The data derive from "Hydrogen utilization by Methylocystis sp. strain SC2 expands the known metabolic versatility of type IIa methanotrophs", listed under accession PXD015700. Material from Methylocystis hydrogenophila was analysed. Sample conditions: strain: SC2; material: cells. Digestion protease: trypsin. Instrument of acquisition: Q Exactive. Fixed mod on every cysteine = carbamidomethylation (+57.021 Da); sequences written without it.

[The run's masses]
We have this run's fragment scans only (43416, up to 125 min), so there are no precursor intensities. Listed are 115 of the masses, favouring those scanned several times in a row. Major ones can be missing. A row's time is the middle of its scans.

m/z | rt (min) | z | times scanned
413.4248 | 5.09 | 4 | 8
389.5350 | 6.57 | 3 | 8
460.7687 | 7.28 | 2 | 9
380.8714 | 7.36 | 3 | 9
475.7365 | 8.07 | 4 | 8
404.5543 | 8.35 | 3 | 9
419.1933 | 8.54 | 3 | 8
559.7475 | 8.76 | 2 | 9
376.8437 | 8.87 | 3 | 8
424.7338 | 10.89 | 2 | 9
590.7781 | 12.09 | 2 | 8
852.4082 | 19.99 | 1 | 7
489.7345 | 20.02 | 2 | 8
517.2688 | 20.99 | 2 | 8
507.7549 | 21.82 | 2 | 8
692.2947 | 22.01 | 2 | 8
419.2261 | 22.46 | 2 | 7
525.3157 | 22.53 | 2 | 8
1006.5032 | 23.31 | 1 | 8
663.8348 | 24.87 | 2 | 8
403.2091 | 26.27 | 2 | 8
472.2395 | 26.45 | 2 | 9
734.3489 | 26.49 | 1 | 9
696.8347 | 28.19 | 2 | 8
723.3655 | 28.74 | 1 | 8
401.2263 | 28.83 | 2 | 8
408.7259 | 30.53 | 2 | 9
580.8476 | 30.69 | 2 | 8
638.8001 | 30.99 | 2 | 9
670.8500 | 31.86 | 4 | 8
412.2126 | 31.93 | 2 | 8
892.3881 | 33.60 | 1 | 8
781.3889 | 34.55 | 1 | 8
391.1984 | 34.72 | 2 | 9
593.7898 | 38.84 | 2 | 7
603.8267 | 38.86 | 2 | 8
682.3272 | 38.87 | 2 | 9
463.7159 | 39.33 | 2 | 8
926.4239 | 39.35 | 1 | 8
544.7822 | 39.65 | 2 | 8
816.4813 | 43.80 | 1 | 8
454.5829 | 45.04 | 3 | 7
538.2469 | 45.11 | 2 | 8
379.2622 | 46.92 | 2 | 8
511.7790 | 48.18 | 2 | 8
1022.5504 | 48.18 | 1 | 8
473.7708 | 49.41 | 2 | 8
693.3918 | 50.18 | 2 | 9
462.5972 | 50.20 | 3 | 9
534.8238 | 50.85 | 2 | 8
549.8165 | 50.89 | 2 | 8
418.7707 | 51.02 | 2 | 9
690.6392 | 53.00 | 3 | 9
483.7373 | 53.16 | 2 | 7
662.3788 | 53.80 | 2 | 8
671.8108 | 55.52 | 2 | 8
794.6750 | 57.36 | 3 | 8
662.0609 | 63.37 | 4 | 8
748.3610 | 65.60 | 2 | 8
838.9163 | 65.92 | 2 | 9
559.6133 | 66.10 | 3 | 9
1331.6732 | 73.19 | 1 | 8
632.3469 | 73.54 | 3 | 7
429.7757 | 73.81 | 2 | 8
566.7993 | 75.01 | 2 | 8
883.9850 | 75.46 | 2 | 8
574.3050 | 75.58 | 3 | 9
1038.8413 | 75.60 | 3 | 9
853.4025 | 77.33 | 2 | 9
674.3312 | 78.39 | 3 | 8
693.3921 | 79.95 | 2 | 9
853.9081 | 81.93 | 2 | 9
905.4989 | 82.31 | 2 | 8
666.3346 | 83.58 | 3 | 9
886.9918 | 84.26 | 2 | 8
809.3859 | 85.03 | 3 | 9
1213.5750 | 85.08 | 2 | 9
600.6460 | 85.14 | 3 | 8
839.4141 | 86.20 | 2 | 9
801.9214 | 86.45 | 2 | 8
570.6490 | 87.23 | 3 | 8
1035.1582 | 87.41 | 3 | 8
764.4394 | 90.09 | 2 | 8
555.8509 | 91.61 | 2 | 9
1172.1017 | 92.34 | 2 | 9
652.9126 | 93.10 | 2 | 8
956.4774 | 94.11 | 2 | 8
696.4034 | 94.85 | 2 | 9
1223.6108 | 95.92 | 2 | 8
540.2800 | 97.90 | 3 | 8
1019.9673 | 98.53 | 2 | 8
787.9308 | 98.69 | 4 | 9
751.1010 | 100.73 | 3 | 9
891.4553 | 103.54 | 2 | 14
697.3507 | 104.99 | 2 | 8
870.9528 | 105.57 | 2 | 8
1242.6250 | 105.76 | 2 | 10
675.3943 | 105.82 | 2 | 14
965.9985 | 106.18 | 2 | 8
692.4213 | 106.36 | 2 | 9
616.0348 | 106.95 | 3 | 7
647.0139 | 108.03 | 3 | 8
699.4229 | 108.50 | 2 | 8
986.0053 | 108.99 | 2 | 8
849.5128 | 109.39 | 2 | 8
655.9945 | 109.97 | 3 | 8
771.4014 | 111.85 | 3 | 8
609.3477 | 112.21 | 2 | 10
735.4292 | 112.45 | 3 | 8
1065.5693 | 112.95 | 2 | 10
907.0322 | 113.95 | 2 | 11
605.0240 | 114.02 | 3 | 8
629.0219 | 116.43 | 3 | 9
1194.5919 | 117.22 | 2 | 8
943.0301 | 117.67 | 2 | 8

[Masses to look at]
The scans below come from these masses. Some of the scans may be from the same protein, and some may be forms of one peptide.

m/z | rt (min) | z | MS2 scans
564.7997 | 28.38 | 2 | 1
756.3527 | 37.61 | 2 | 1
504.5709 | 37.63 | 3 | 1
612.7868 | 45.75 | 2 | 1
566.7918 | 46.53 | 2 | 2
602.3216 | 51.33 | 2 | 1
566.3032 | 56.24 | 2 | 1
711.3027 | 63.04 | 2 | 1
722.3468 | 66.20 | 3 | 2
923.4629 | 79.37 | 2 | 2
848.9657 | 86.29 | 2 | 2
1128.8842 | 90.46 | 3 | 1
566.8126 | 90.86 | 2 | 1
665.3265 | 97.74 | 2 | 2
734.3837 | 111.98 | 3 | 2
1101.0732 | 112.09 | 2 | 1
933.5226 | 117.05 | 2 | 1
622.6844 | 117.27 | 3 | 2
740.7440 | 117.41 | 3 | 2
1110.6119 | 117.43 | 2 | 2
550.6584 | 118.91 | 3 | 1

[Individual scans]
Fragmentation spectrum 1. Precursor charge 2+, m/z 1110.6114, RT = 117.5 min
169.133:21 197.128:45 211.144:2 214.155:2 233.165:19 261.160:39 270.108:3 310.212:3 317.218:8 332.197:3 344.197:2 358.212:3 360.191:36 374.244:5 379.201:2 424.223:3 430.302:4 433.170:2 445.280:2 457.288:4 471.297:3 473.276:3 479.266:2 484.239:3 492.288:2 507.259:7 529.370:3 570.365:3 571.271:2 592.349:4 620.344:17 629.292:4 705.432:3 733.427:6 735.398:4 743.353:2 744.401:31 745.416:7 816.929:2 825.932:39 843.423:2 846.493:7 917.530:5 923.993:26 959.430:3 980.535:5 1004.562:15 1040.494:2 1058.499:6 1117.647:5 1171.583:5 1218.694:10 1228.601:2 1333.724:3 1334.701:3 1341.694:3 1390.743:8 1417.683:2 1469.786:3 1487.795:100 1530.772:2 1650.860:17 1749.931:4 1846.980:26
Proposed sequence: FLIPVYPGDTLSATSEVIGLK
P(correct): 99%
Alternative assignments: nothing close
From: MaoC family dehydratase (EHO51_06320, A0A3G8M3Z4, Methylocystis rosea)
Fragment ions: 317.22 y3, 430.30 y4, 529.37 y5, 846.49 y8, 917.53 y9, 1004.56 y10, 1117.65 y11, 1218.69 y12, 1333.72 y13, 1390.74 y14, 1487.80 y15, 744.40 y15^2, 1650.86 y16, 825.93 y16^2, 1749.93 y17, 1846.98 y18, 923.99 y18^2, 980.54 y19^2, 261.16 b2, 374.24 b3, 471.30 b4, 570.37 b5, 733.43 b6, 1469.79 y15-18, 735.40 y15-18^2, 816.93 y16-18^2, 233.17 a2, 705.43 a6, 169.13 internal PV-28, 197.13 internal PV, 211.14 internal IP, 270.11 internal PGD, 310.21 internal IPV, 360.19 internal PVY, 433.17 internal YPGD, 473.28 internal IPVY, 484.24 internal PGDTL, 571.27 internal PGDTLS, 629.29 internal PVYPGD

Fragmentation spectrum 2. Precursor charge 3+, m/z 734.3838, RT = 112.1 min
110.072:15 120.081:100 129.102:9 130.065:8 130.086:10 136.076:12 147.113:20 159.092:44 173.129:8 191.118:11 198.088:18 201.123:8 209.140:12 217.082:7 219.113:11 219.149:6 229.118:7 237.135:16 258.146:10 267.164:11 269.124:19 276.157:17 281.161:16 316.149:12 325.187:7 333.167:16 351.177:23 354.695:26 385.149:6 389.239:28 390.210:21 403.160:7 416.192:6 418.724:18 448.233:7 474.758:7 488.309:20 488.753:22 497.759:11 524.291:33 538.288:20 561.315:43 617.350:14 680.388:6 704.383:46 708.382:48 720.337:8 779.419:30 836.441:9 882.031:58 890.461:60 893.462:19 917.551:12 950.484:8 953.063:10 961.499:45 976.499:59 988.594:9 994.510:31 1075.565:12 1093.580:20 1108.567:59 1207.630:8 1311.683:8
Proposed sequence: HVNPLFAGGTVFAWSEVLEK
P(correct): 99%
Alternative assignments: nothing close
From: MaoC family dehydratase (EHO51_06320, A0A3G8M3Z4, Methylocystis rosea)
Fragment ions: 147.11 y1, 276.16 y2, 389.24 y3, 488.31 y4, 617.35 y5, 704.38 y6, 890.46 y7, 961.50 y8, 1108.57 y9, 1207.63 y10, 237.14 b2, 351.18 b3, 448.23 b4, 561.32 b5, 281.16 b5^2, 708.38 b6, 354.70 b6^2, 779.42 b7, 390.21 b7^2, 836.44 b8, 418.72 b8^2, 893.46 b9, 994.51 b10, 497.76 b10^2, 1093.58 b11, 1311.68 b13, 129.10 y1-18, 130.09 y1-17, 258.15 y2-18, 333.17 b3-18, 976.50 b10-18, 488.75 b10-18^2, 1075.57 b11-18, 538.29 b11-18^2, 209.14 a2, 680.39 a6, 173.13 internal TV-28, 191.12 internal FA-28, 201.12 internal TV, 217.08 internal SE, 219.11 internal FA, 229.12 internal EV, 316.15 internal SEV, 325.19 internal NPL, 385.15 internal WSE-18, 403.16 internal WSE, 110.07 imm H, 120.08 imm F, 159.09 imm W

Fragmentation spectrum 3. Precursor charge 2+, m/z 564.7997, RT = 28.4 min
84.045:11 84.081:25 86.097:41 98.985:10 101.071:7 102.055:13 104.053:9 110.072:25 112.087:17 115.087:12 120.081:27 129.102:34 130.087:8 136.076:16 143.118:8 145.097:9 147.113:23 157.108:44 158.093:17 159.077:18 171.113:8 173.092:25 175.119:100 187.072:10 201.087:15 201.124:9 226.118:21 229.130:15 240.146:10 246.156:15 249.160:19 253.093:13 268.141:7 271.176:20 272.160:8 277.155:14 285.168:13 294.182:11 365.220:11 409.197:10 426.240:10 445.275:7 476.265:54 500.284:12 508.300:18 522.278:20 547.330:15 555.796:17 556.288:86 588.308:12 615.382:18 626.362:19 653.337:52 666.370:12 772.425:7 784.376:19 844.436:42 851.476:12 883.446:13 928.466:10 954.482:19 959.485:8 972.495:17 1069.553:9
Proposed sequence: RQPGVDMVAR
P(correct): 99%
Alternative assignments: nothing close
From: ABC transporter ATP-binding protein (F7D13_14680, A0ABX6EML8, Methylocystis rosea)
Fragment ions: 175.12 y1, 246.16 y2, 476.27 y4, 844.44 y8, 972.50 y9, 285.17 b2, 653.34 b6, 784.38 b7, 883.45 b8, 954.48 b9, 157.11 y1-18, 158.09 y1-17, 229.13 y2-17, 268.14 b2-17, 555.80 precursor-18^2, 556.29 precursor-17^2, 143.12 internal VA-28, 171.11 internal VA, 226.12 internal QP, 84.05 imm Q-17, 101.07 imm Q, 104.05 imm M, 112.09 imm R-17

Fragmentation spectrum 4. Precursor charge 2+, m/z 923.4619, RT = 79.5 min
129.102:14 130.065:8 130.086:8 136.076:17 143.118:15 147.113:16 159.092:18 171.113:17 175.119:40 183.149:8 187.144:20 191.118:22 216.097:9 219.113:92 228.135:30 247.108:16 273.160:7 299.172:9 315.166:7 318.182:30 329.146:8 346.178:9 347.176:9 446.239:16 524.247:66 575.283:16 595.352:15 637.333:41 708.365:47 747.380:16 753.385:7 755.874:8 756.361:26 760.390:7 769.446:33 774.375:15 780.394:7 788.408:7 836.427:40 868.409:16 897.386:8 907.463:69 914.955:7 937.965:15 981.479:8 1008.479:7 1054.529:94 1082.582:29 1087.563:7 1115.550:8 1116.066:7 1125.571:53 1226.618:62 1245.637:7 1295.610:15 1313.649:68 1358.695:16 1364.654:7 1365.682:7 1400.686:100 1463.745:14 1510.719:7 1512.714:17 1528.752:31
Proposed sequence: FAVQSSTAFAQAIGYER
P(correct): 99%
Alternative assignments: nothing close
From: MaoC family dehydratase (EHO51_06320, A0A3G8M3Z4, Methylocystis rosea)
Fragment ions: 175.12 y1, 524.25 y4, 637.33 y5, 708.37 y6, 836.43 y7, 907.46 y8, 1054.53 y9, 1125.57 y10, 1226.62 y11, 1313.65 y12, 1400.69 y13, 1528.75 y14, 219.11 b2, 318.18 b3, 446.24 b4, 1510.72 y14-18, 755.87 y14-18^2, 756.36 y14-17^2, 774.38 b8-18, 191.12 a2, 914.96 precursor-17^2, 143.12 internal AV-28, 171.11 internal AV, 216.10 internal QS, 228.14 internal VQ, 299.17 internal AVQ, 315.17 internal VQS, 136.08 imm Y

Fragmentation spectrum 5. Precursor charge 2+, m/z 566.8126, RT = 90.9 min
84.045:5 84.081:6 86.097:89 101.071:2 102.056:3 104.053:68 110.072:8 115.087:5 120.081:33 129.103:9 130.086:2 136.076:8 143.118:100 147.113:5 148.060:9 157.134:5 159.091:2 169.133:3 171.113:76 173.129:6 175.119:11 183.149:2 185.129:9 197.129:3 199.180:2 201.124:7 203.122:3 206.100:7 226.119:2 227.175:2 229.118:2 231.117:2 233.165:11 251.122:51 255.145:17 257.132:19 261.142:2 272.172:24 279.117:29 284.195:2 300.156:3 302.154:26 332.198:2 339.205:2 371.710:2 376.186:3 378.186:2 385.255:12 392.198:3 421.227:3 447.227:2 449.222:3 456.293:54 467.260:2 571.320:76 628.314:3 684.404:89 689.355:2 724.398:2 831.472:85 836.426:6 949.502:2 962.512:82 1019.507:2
Proposed sequence: AVMFLDALPR
P(correct): 99%
Alternative assignments: nothing close
From: Acyl-CoA synthetase (F7D13_02060, A0ABX6EDR2, Methylocystis rosea)
Fragment ions: 175.12 y1, 272.17 y2, 385.26 y3, 456.29 y4, 571.32 y5, 684.40 y6, 831.47 y7, 962.51 y8, 171.11 b2, 302.15 b3, 449.22 b4, 255.15 y2-17, 143.12 a2, 421.23 a4, 157.13 internal AL-28, 185.13 internal AL, 201.12 internal LD-28, 203.12 internal VM-28, 229.12 internal LD, 231.12 internal VM, 251.12 internal MF-28, 279.12 internal MF, 300.16 internal LDA, 376.19 internal FLD, 378.19 internal VMF, 392.20 internal MFL, 447.23 internal FLDA, 86.10 imm L/I, 104.05 imm M, 120.08 imm F

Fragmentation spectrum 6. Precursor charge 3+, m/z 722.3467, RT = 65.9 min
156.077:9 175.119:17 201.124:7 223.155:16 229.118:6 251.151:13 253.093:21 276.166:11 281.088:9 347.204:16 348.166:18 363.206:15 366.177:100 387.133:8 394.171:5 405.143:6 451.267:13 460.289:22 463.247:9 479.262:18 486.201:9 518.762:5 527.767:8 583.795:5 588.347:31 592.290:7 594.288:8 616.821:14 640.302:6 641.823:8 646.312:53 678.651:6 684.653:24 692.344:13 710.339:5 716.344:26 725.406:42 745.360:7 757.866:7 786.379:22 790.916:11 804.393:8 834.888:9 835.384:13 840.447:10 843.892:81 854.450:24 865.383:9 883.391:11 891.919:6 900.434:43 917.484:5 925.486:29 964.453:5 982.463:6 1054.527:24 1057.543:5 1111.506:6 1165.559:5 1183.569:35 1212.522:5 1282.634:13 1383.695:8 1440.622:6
Proposed sequence: IDHIDGMTVEEAEHQLATR
P(correct): 99%
Alternative assignments: nothing close
From: MaoC family dehydratase (EHO51_06320, A0A3G8M3Z4, Methylocystis rosea)
Fragment ions: 175.12 y1, 276.17 y2, 347.20 y3, 460.29 y4, 588.35 y5, 725.41 y6, 363.21 y6^2, 854.45 y7, 925.49 y8, 463.25 y8^2, 1054.53 y9, 527.77 y9^2, 1183.57 y10, 592.29 y10^2, 1282.63 y11, 641.82 y11^2, 1383.70 y12, 692.34 y12^2, 757.87 y13^2, 786.38 y14^2, 843.89 y15^2, 900.43 y16^2, 646.31 y17^3, 684.65 y18^3, 229.12 b2, 366.18 b3, 479.26 b4, 594.29 b5, 883.39 b8, 982.46 b9, 1111.51 b10, 1440.62 b13, 518.76 y9-18^2, 1165.56 y10-18, 834.89 y15-18^2, 835.38 y15-17^2, 891.92 y16-17^2, 348.17 b3-18, 865.38 b8-18, 964.45 b9-18, 201.12 a2, 451.27 a4, 716.34 precursor-18^3, 223.16 internal HI-28, 251.15 internal HI, 253.09 internal DH, 405.14 internal DGMT

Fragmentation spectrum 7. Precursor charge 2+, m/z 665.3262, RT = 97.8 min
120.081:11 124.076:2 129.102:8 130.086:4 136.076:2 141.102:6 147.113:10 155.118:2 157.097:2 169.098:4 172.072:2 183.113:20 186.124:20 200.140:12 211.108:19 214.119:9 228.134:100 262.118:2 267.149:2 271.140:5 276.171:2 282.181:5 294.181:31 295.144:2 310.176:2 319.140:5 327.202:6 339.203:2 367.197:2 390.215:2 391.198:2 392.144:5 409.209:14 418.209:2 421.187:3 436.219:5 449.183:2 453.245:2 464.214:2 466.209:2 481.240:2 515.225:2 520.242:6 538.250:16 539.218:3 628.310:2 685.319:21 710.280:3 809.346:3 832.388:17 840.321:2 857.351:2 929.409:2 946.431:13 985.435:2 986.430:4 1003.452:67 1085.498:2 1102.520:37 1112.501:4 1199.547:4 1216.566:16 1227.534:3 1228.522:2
Proposed sequence: INVGNFFEDFK
P(correct): 99%
Alternative assignments: nothing close
From: MaoC family dehydratase (EHO51_06320, A0A3G8M3Z4, Methylocystis rosea)
Fragment ions: 147.11 y1, 294.18 y2, 409.21 y3, 538.25 y4, 685.32 y5, 832.39 y6, 946.43 y7, 1003.45 y8, 1102.52 y9, 1216.57 y10, 228.13 b2, 327.20 b3, 129.10 y1-18, 130.09 y1-17, 276.17 y2-18, 391.20 y3-18, 520.24 y4-18, 929.41 y7-17, 985.44 y8-18, 986.43 y8-17, 1085.50 y9-17, 1199.55 y10-17, 211.11 b2-17, 310.18 b3-17, 367.20 b4-17, 481.24 b5-17, 628.31 b6-17, 200.14 a2, 157.10 internal VG, 172.07 internal GN, 186.12 internal NV-28, 214.12 internal NV, 262.12 internal NF, 267.15 internal FF-28, 271.14 internal NVG, 295.14 internal FF, 319.14 internal GNF, 392.14 internal FED, 418.21 internal VGNF, 466.21 internal GNFF, 539.22 internal FFED, 120.08 imm F

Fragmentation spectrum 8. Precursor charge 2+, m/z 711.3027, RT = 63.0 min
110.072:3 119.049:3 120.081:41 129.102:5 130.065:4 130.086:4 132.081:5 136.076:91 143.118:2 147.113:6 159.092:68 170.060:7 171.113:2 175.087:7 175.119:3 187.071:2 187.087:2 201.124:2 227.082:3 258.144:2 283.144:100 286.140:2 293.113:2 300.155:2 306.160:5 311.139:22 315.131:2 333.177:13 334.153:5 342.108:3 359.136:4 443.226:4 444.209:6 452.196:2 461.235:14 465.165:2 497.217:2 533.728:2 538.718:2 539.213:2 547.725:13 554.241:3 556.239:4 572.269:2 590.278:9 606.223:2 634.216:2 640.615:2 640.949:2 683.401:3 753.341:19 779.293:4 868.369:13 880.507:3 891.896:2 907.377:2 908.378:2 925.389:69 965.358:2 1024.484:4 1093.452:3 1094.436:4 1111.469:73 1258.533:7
Proposed sequence: YFWADYDQGEK
P(correct): 95%
Alternative assignments: nothing close
From: MaoC family dehydratase (EHO51_06320, A0A3G8M3Z4, Methylocystis rosea)
Fragment ions: 147.11 y1, 333.18 y3, 461.24 y4, 925.39 y8, 1111.47 y9, 556.24 y9^2, 1258.53 y10, 311.14 b2, 497.22 b3, 129.10 y1-18, 130.09 y1-17, 258.14 y2-18, 443.23 y4-18, 444.21 y4-17, 907.38 y8-18, 1093.45 y9-18, 1094.44 y9-17, 547.73 y9-17^2, 283.14 a2, 187.07 internal AD, 306.16 internal FW-28, 315.13 internal QGE, 334.15 internal FW, 465.17 internal ADYD, 120.08 imm F, 136.08 imm Y, 159.09 imm W, 908.38 y8-18 isotope

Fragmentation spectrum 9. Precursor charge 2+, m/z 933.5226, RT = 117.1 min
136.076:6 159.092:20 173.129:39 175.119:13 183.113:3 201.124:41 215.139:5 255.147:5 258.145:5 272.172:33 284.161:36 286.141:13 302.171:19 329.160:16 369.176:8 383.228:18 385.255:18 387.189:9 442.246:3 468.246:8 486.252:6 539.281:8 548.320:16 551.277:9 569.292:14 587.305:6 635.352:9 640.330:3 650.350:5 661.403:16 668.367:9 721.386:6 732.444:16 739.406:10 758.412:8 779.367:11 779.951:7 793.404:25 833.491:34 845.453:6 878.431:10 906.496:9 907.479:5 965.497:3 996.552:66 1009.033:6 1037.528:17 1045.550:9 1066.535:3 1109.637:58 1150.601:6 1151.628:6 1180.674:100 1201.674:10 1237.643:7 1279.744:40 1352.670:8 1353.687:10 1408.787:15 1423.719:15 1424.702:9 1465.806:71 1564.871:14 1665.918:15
Proposed sequence: TVTVGEVALYTALYLPR
P(correct): 99%
Alternative assignments: nothing close
From: MaoC family dehydratase (EHO51_06320, A0A3G8M3Z4, Methylocystis rosea)
Fragment ions: 175.12 y1, 272.17 y2, 385.26 y3, 548.32 y4, 661.40 y5, 732.44 y6, 833.49 y7, 996.55 y8, 1109.64 y9, 1180.67 y10, 1279.74 y11, 1408.79 y12, 1465.81 y13, 1564.87 y14, 1665.92 y15, 201.12 b2, 302.17 b3, 587.31 b6, 255.15 y2-17, 183.11 b2-18, 284.16 b3-18, 383.23 b4-18, 569.29 b6-18, 668.37 b7-18, 739.41 b8-18, 173.13 a2, 258.15 internal TVG, 286.14 internal VGE, 387.19 internal TVGE, 136.08 imm Y

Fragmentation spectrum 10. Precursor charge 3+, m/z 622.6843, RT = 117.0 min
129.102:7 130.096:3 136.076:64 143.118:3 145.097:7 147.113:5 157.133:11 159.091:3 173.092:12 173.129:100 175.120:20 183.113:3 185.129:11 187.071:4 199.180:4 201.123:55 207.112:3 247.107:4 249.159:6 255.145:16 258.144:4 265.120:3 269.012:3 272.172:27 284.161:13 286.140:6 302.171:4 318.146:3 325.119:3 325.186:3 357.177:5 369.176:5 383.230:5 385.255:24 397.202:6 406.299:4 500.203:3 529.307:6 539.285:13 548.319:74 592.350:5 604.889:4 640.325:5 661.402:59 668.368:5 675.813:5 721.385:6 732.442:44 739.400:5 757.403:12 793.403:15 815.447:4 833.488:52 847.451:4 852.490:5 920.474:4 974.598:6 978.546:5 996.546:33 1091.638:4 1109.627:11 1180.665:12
The same neutral mass as scan 9, at another charge and at about the same time. Shared peaks include that scan's y3, y4, y5, y6, y7, y8, y9 and y10.
Proposed sequence: TVTVGEVALYTALYLPR
P(correct): 99%
Alternative assignments: nothing close
From: MaoC family dehydratase (EHO51_06320, A0A3G8M3Z4, Methylocystis rosea)
Fragment ions: 175.12 y1, 272.17 y2, 385.26 y3, 548.32 y4, 661.40 y5, 732.44 y6, 833.49 y7, 996.55 y8, 1109.63 y9, 1180.67 y10, 201.12 b2, 302.17 b3, 757.40 b8, 255.15 y2-17, 978.55 y8-18, 183.11 b2-18, 284.16 b3-18, 383.23 b4-18, 668.37 b7-18, 739.40 b8-18, 852.49 b9-18, 173.13 a2, 145.10 internal TA-28, 157.13 internal AL-28, 173.09 internal TA, 185.13 internal AL, 187.07 internal GE, 247.11 internal YT-18, 258.14 internal TVG, 265.12 internal YT, 286.14 internal VGE, 357.18 internal GEVA, 136.08 imm Y

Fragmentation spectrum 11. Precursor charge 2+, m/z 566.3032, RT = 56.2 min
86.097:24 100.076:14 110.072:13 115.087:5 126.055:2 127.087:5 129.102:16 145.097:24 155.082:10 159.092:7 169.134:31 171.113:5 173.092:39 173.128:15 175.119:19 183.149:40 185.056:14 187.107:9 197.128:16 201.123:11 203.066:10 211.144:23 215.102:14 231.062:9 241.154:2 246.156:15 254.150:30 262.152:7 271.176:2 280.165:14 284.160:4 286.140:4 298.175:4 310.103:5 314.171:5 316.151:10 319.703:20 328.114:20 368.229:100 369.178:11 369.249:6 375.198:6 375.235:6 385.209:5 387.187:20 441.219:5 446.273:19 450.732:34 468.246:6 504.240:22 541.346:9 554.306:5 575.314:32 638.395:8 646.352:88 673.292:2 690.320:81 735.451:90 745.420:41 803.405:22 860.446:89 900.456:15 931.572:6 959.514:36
Proposed sequence: ATVDVAEALSR
P(correct): 99%
Alternative assignments: nothing close
From: Glycosyltransferase family 4 protein (F7D13_08940, A0ABX6EI84, Methylocystis rosea)
Fragment ions: 175.12 y1, 262.15 y2, 375.24 y3, 446.27 y4, 575.31 y5, 646.35 y6, 745.42 y7, 860.45 y8, 959.51 y9, 173.09 b2, 387.19 b4, 155.08 b2-18, 254.15 b3-18, 369.18 b4-18, 468.25 b5-18, 145.10 a2, 286.14 internal DVA, 314.17 internal VDV, 316.15 internal TVD, 385.21 internal VDVA, 86.10 imm L/I
Likely co-fragmented peptide: DDPLWEEAR, charge 2, m/z 565.76; its peaks: 231.06 b2, 246.16 y2, 328.11 b3, 375.20 y3, 504.24 y4, 690.32 y5, 803.41 y6, 900.46 y7

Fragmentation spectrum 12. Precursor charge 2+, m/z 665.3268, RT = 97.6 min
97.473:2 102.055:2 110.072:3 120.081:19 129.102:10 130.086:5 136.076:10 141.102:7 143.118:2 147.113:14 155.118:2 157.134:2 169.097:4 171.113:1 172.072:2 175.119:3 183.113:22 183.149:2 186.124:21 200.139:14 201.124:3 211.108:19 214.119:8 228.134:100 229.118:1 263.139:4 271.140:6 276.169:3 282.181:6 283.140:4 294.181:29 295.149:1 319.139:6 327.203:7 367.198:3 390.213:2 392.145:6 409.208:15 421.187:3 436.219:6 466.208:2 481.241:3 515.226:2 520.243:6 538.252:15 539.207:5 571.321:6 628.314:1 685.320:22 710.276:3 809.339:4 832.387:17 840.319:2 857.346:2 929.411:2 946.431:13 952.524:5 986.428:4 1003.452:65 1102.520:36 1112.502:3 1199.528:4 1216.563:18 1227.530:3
The same precursor as scan 7 and at about the same time. The peaks in common include that scan's y3, y4, y5, y6, y7, y8, y9 and y10.
Proposed sequence: INVGNFFEDFK
P(correct): 99%
Alternative assignments: nothing close
From: MaoC family dehydratase (EHO51_06320, A0A3G8M3Z4, Methylocystis rosea)
Fragment ions: 147.11 y1, 294.18 y2, 409.21 y3, 538.25 y4, 685.32 y5, 832.39 y6, 946.43 y7, 1003.45 y8, 1102.52 y9, 1216.56 y10, 228.13 b2, 327.20 b3, 129.10 y1-18, 130.09 y1-17, 276.17 y2-18, 520.24 y4-18, 929.41 y7-17, 986.43 y8-17, 1199.53 y10-17, 211.11 b2-17, 367.20 b4-17, 481.24 b5-17, 628.31 b6-17, 200.14 a2, 172.07 internal GN, 186.12 internal NV-28, 214.12 internal NV, 271.14 internal NVG, 319.14 internal GNF, 392.15 internal FED, 466.21 internal GNFF, 102.06 imm E, 120.08 imm F

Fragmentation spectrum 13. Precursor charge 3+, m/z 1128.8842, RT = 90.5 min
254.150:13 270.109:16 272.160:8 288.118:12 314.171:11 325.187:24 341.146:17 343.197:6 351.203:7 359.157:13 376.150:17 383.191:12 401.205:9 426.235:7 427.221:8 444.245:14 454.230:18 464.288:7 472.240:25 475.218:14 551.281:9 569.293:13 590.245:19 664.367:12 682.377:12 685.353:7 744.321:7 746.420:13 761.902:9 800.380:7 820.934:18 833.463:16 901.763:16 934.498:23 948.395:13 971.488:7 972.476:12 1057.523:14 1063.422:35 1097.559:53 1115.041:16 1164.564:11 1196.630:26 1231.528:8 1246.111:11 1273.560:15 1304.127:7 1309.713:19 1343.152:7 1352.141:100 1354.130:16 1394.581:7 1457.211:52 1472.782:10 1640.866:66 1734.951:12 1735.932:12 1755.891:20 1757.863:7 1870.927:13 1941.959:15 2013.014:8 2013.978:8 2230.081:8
Proposed sequence: not identified

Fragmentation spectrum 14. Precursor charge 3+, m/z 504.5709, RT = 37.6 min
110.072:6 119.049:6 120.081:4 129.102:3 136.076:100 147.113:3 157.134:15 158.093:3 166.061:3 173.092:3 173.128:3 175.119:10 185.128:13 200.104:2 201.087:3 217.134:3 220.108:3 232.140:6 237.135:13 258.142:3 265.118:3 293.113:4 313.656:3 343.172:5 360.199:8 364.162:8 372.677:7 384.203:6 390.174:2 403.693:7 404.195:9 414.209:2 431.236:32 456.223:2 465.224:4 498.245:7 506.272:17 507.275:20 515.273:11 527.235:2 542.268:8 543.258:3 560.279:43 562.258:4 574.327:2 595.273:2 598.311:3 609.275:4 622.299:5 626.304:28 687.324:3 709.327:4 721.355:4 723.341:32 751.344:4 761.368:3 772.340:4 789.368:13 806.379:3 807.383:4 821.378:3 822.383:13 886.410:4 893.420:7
Proposed sequence: VHFNQYYEAQGR
P(correct): 99%
Alternative assignments: nothing close
From: MaoC family dehydratase (EHO51_06320, A0A3G8M3Z4, Methylocystis rosea)
Fragment ions: 175.12 y1, 232.14 y2, 360.20 y3, 431.24 y4, 560.28 y5, 723.34 y6, 886.41 y7, 237.14 b2, 384.20 b3, 498.25 b4, 626.30 b5, 313.66 b5^2, 789.37 b6, 158.09 y1-17, 343.17 y3-17, 414.21 y4-17, 542.27 y5-18, 543.26 y5-17, 609.28 b5-17, 772.34 b6-17, 598.31 a5, 761.37 a6, 173.09 internal EA-28, 200.10 internal AQ, 201.09 internal EA, 265.12 internal YE-28, 293.11 internal YE, 390.17 internal FNQ, 527.24 internal HFNQ, 110.07 imm H, 120.08 imm F, 136.08 imm Y

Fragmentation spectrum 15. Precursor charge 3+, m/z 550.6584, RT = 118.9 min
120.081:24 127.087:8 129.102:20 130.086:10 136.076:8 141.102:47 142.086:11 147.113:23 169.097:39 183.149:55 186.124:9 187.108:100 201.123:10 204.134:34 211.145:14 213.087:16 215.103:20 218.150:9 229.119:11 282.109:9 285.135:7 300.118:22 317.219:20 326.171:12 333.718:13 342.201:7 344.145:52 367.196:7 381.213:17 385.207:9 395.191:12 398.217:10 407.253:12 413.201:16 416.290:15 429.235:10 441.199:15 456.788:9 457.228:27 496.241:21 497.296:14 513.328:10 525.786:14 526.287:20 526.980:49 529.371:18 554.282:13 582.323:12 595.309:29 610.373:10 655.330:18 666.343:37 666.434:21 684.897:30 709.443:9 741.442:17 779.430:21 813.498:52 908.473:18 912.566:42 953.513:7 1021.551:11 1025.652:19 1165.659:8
Proposed sequence: APIDDLLVFHLVLGK
P(correct): 99%
Alternative assignments: nothing close
From: MaoC family dehydratase (EHO51_06320, A0A3G8M3Z4, Methylocystis rosea)
Fragment ions: 147.11 y1, 204.13 y2, 317.22 y3, 416.29 y4, 529.37 y5, 666.43 y6, 333.72 y6^2, 813.50 y7, 407.25 y7^2, 912.57 y8, 456.79 y8^2, 1025.65 y9, 513.33 y9^2, 684.90 y12^2, 741.44 y13^2, 526.98 y14^3, 169.10 b2, 129.10 y1-18, 130.09 y1-17, 186.12 y2-18, 187.11 y2-17, 141.10 a2, 183.15 internal PI-28, 201.12 internal ID-28, 211.15 internal PI, 229.12 internal ID, 285.14 internal FH, 326.17 internal PID, 342.20 internal DLL, 344.15 internal IDD, 398.22 internal FHL, 441.20 internal PIDD, 457.23 internal IDDL, 554.28 internal PIDDL, 120.08 imm F
Likely co-fragmented peptide: DVPDSLLELAVDYAK, charge 3, m/z 549.95; its peaks: 215.10 b2, 218.15 y2, 381.21 y3, 496.24 y4, 595.31 y5, 666.34 y6, 779.43 y7, 908.47 y8, 1021.55 y9

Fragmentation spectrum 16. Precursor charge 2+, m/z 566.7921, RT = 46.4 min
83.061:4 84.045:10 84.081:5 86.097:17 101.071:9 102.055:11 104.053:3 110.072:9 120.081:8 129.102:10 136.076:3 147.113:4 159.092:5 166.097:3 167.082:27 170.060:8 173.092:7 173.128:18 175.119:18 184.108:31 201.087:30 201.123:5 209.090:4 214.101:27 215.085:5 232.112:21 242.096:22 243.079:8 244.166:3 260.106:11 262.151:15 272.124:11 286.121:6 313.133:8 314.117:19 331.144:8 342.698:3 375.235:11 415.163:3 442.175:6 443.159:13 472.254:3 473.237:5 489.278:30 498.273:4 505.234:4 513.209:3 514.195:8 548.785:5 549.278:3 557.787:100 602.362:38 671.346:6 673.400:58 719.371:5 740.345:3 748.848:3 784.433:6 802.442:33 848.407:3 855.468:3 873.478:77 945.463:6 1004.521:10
Proposed sequence: EMAQALNISR
P(correct): 98%
Alternative assignments: nothing close
From: Formate dehydrogenase subunit gamma (fdsG, A0A9W6LQZ7, Methylocystis echinoides)
Fragment ions: 175.12 y1, 262.15 y2, 375.24 y3, 489.28 y4, 602.36 y5, 673.40 y6, 472.25 y4-17, 784.43 y7-17, 855.47 y8-17, 243.08 b2-18, 314.12 b3-18, 442.18 b4-18, 443.16 b4-17, 513.21 b5-18, 514.20 b5-17, 740.35 b7-18, 102.06 a1, 557.79 precursor-18^2, 173.13 internal IS-28, 201.12 internal IS, 331.14 internal MAQ, 84.05 imm E-18, 86.10 imm L/I, 101.07 imm Q, 104.05 imm M

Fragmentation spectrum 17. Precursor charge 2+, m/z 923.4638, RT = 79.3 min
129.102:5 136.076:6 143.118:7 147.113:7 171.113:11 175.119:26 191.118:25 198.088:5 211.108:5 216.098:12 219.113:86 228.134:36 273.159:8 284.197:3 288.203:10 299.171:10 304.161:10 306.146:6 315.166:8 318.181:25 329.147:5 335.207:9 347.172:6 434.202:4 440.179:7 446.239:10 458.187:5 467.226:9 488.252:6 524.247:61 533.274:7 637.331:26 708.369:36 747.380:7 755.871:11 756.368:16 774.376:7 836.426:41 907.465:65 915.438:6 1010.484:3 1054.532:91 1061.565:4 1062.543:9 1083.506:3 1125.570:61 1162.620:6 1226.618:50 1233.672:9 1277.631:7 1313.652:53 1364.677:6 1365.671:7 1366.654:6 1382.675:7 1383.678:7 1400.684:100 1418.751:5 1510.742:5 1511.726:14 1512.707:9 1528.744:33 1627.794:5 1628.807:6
Same precursor as scan 4 and at about the same time. The peaks in common include that scan's y7, y8, y9, y10, y11, y12, y13 and y14.
Proposed sequence: FAVQSSTAFAQAIGYER
P(correct): 90%
Alternative assignments: nothing close
From: MaoC family dehydratase (EHO51_06320, A0A3G8M3Z4, Methylocystis rosea)
Fragment ions: 175.12 y1, 304.16 y2, 467.23 y3, 524.25 y4, 637.33 y5, 708.37 y6, 836.43 y7, 907.47 y8, 1054.53 y9, 1125.57 y10, 1226.62 y11, 1313.65 y12, 1400.68 y13, 1528.74 y14, 1627.79 y15, 219.11 b2, 318.18 b3, 446.24 b4, 533.27 b5, 1382.68 y13-18, 1510.74 y14-18, 1511.73 y14-17, 755.87 y14-18^2, 756.37 y14-17^2, 774.38 b8-18, 191.12 a2, 143.12 internal AV-28, 171.11 internal AV, 198.09 internal QS-18, 216.10 internal QS, 228.13 internal VQ, 299.17 internal AVQ, 315.17 internal VQS, 347.17 internal FAQ, 136.08 imm Y, 1383.68 y13-18 isotope, 1628.81 y15 isotope

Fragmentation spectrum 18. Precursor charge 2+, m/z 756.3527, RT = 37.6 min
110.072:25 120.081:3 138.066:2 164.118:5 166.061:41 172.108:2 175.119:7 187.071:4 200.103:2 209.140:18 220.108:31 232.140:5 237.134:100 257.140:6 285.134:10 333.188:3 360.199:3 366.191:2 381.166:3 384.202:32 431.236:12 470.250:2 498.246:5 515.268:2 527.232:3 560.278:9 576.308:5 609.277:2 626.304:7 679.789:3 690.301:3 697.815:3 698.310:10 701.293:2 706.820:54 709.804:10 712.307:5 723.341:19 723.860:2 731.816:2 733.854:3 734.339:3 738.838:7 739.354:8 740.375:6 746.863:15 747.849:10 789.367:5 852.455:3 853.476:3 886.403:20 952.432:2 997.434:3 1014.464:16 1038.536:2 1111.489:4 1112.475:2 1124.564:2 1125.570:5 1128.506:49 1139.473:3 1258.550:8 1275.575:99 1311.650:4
Same neutral mass as scan 14, at another charge and at about the same time. Shared peaks include that scan's b6, y1, y2, y3, y4, y5, y6 and y7.
Proposed sequence: VHFNQYYEAQGR
P(correct): 99%
Alternative assignments: nothing close
From: MaoC family dehydratase (EHO51_06320, A0A3G8M3Z4, Methylocystis rosea)
Fragment ions: 175.12 y1, 232.14 y2, 360.20 y3, 431.24 y4, 560.28 y5, 723.34 y6, 886.40 y7, 1014.46 y8, 1128.51 y9, 1275.58 y10, 706.82 y11^2, 237.13 b2, 384.20 b3, 498.25 b4, 626.30 b5, 789.37 b6, 952.43 b7, 997.43 y8-17, 1111.49 y9-17, 1258.55 y10-17, 697.82 y11-18^2, 698.31 y11-17^2, 366.19 b3-18, 609.28 b5-17, 209.14 a2, 470.25 a4, 172.11 internal AQ-28, 200.10 internal AQ, 257.14 internal HF-28, 285.13 internal HF, 527.23 internal HFNQ, 110.07 imm H, 120.08 imm F

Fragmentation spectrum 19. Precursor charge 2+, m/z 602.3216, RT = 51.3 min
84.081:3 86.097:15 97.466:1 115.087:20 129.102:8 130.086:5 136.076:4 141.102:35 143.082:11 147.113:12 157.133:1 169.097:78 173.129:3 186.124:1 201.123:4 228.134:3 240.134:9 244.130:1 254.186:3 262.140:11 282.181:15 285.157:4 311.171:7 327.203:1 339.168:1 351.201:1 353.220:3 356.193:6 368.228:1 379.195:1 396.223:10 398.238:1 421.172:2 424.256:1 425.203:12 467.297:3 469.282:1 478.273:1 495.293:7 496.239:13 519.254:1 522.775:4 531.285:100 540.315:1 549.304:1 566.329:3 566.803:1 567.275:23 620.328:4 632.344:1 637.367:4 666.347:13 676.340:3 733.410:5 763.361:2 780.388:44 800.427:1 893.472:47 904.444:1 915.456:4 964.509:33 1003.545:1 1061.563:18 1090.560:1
Proposed sequence: unknown

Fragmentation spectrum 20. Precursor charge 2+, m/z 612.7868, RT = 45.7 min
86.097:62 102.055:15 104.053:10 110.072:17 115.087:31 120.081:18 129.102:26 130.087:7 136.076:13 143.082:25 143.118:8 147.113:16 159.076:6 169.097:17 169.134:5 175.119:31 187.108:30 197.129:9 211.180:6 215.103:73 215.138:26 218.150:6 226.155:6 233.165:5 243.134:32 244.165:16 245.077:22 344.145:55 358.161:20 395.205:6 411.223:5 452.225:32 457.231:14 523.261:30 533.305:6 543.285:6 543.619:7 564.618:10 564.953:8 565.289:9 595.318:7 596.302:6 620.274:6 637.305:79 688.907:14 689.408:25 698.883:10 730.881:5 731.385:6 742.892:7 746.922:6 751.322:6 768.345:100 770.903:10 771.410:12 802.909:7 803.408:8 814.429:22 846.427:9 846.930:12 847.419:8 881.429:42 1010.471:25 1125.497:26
Proposed sequence: unknown

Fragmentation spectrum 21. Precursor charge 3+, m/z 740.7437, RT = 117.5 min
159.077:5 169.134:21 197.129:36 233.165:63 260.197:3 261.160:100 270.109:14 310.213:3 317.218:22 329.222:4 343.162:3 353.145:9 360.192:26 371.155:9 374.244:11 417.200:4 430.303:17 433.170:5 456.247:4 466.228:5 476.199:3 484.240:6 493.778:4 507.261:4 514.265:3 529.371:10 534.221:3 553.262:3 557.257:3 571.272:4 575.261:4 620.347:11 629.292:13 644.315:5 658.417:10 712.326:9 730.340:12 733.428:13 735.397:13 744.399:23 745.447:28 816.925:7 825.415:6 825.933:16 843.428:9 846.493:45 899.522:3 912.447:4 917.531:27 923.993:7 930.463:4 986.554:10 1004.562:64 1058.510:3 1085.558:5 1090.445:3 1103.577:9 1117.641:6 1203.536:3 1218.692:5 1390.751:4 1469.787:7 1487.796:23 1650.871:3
Same neutral mass as scan 1, in a different charge state and at about the same time. Recurring here: that scan's y11, y12, y14, y15, y15^2, y16, y16^2 and y18^2.
Proposed sequence: FLIPVYPGDTLSATSEVIGLK
P(correct): 99%
Alternative assignments: nothing close
From: MaoC family dehydratase (EHO51_06320, A0A3G8M3Z4, Methylocystis rosea)
Fragment ions: 260.20 y2, 317.22 y3, 430.30 y4, 529.37 y5, 658.42 y6, 745.45 y7, 846.49 y8, 917.53 y9, 1004.56 y10, 1117.64 y11, 1218.69 y12, 1390.75 y14, 1487.80 y15, 744.40 y15^2, 1650.87 y16, 825.93 y16^2, 923.99 y18^2, 261.16 b2, 374.24 b3, 733.43 b6, 1103.58 b10, 899.52 y9-18, 986.55 y10-18, 493.78 y10-18^2, 1469.79 y15-18, 735.40 y15-18^2, 816.93 y16-18^2, 1085.56 b10-18, 233.17 a2, 159.08 internal SA, 169.13 internal PV-28, 197.13 internal PV, 270.11 internal PGD, 310.21 internal IPV, 360.19 internal PVY, 371.16 internal PGDT, 417.20 internal DTLS, 433.17 internal YPGD, 484.24 internal PGDTL, 514.27 internal PVYPG, 571.27 internal PGDTLS, 629.29 internal PVYPGD

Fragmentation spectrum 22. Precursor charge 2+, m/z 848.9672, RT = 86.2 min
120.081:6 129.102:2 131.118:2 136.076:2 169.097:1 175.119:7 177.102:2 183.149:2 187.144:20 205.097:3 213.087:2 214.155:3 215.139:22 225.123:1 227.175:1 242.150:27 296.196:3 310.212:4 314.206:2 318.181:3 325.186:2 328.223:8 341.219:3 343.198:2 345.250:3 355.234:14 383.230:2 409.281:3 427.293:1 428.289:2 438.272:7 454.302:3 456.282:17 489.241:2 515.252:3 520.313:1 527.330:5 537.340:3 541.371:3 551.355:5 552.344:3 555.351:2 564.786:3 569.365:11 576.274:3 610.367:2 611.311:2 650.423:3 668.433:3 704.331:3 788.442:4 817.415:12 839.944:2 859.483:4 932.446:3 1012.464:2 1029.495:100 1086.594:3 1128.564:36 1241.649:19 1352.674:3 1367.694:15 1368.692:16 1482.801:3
Proposed sequence: TILQIVPDLQSGGAER
P(correct): 99%
Alternative assignments: nothing close
From: Glycosyltransferase family 4 protein (F7D13_08940, A0ABX6EI84, Methylocystis rosea)
Fragment ions: 175.12 y1, 489.24 y5, 576.27 y6, 704.33 y7, 817.42 y8, 932.45 y9, 1029.50 y10, 515.25 y10^2, 1128.56 y11, 564.79 y11^2, 1241.65 y12, 1482.80 y14, 215.14 b2, 328.22 b3, 456.28 b4, 569.37 b5, 668.43 b6, 1012.46 y10-17, 1352.67 y13-17, 310.21 b3-18, 438.27 b4-18, 551.36 b5-18, 552.34 b5-17, 650.42 b6-18, 187.14 a2, 428.29 a4, 541.37 a5, 213.09 internal PD, 214.16 internal LQ-28, 227.18 internal IL, 242.15 internal LQ, 341.22 internal QIV, 355.23 internal ILQ, 454.30 internal LQIV

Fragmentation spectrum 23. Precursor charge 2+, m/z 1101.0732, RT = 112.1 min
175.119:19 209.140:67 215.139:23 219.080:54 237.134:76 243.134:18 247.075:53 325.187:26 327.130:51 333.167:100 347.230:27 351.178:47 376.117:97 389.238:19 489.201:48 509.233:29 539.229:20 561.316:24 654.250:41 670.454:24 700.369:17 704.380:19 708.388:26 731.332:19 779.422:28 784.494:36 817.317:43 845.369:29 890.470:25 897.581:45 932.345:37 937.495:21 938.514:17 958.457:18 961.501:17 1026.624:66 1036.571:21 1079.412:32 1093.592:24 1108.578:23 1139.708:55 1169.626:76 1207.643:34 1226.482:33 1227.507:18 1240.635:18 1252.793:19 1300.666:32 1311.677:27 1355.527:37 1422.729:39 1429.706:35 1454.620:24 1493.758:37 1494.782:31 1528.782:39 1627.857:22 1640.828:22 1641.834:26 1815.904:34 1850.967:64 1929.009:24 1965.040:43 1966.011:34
Same neutral mass as scan 2, at another charge and at about the same time. Recurring here: scan 2's b11, b13, y3, y6, y7, y8, y9 and y10.
Proposed sequence: HVNPLFAGGTVFAWSEVLEK
P(correct): 99%
Alternative assignments: nothing close
From: MaoC family dehydratase (EHO51_06320, A0A3G8M3Z4, Methylocystis rosea)
Fragment ions: 389.24 y3, 704.38 y6, 890.47 y7, 961.50 y8, 1108.58 y9, 1207.64 y10, 1422.73 y13, 1493.76 y14, 1640.83 y15, 1850.97 y17, 1965.04 y18, 237.13 b2, 351.18 b3, 561.32 b5, 708.39 b6, 779.42 b7, 1093.59 b11, 1240.64 b12, 1311.68 b13, 333.17 b3-18, 209.14 a2, 325.19 internal NPL, 1641.83 y15 isotope

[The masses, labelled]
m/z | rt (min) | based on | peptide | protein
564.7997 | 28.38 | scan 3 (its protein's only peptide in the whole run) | RQPGVDMVAR | ABC transporter ATP-binding protein (A0ABX6EML8) (rests on one peptide)
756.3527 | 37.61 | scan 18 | VHFNQYYEAQGR | MaoC family dehydratase (A0A3G8M3Z4)
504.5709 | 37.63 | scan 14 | VHFNQYYEAQGR | MaoC family dehydratase (A0A3G8M3Z4)
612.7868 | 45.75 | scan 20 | unknown | -
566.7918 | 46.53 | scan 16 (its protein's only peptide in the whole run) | EMAQALNISR | fdsG (rests on one peptide)
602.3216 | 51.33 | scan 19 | unknown | -
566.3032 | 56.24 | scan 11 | ATVDVAEALSR | Glycosyltransferase family 4 protein (A0ABX6EI84)
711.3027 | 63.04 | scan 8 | YFWADYDQGEK | MaoC family dehydratase (A0A3G8M3Z4)
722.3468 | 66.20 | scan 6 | IDHIDGMTVEEAEHQLATR | MaoC family dehydratase (A0A3G8M3Z4)
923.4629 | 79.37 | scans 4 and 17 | FAVQSSTAFAQAIGYER | MaoC family dehydratase (A0A3G8M3Z4)
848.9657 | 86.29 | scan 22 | TILQIVPDLQSGGAER | Glycosyltransferase family 4 protein (A0ABX6EI84)
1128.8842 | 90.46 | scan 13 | unknown | -
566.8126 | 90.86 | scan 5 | AVMFLDALPR | Acyl-CoA synthetase (A0ABX6EDR2)
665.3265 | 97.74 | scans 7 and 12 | INVGNFFEDFK | MaoC family dehydratase (A0A3G8M3Z4)
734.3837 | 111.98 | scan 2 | HVNPLFAGGTVFAWSEVLEK | MaoC family dehydratase (A0A3G8M3Z4)
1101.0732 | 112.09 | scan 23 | HVNPLFAGGTVFAWSEVLEK | MaoC family dehydratase (A0A3G8M3Z4)
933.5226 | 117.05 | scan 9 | TVTVGEVALYTALYLPR | MaoC family dehydratase (A0A3G8M3Z4)
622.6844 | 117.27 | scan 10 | TVTVGEVALYTALYLPR | MaoC family dehydratase (A0A3G8M3Z4)
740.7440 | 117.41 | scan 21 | FLIPVYPGDTLSATSEVIGLK | MaoC family dehydratase (A0A3G8M3Z4)
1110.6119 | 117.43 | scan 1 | FLIPVYPGDTLSATSEVIGLK | MaoC family dehydratase (A0A3G8M3Z4)
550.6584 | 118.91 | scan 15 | APIDDLLVFHLVLGK | MaoC family dehydratase (A0A3G8M3Z4)

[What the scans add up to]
- Scans 1, 2, 4, 6, 7, 8, 9, 10, 12, 14, 15, 17, 18, 21 and 23: 9 peptides of MaoC family dehydratase (EHO51_06320, A0A3G8M3Z4, Methylocystis rosea). These scans cover residues 6-16, 28-76, 96-116, 196-225, 233-244 and 281-300 of its 352 residues.
- Scans 11 and 22: 2 peptides of Glycosyltransferase family 4 protein (F7D13_08940, A0ABX6EI84, Methylocystis rosea). These scans cover residues 19-45 of its 400 residues.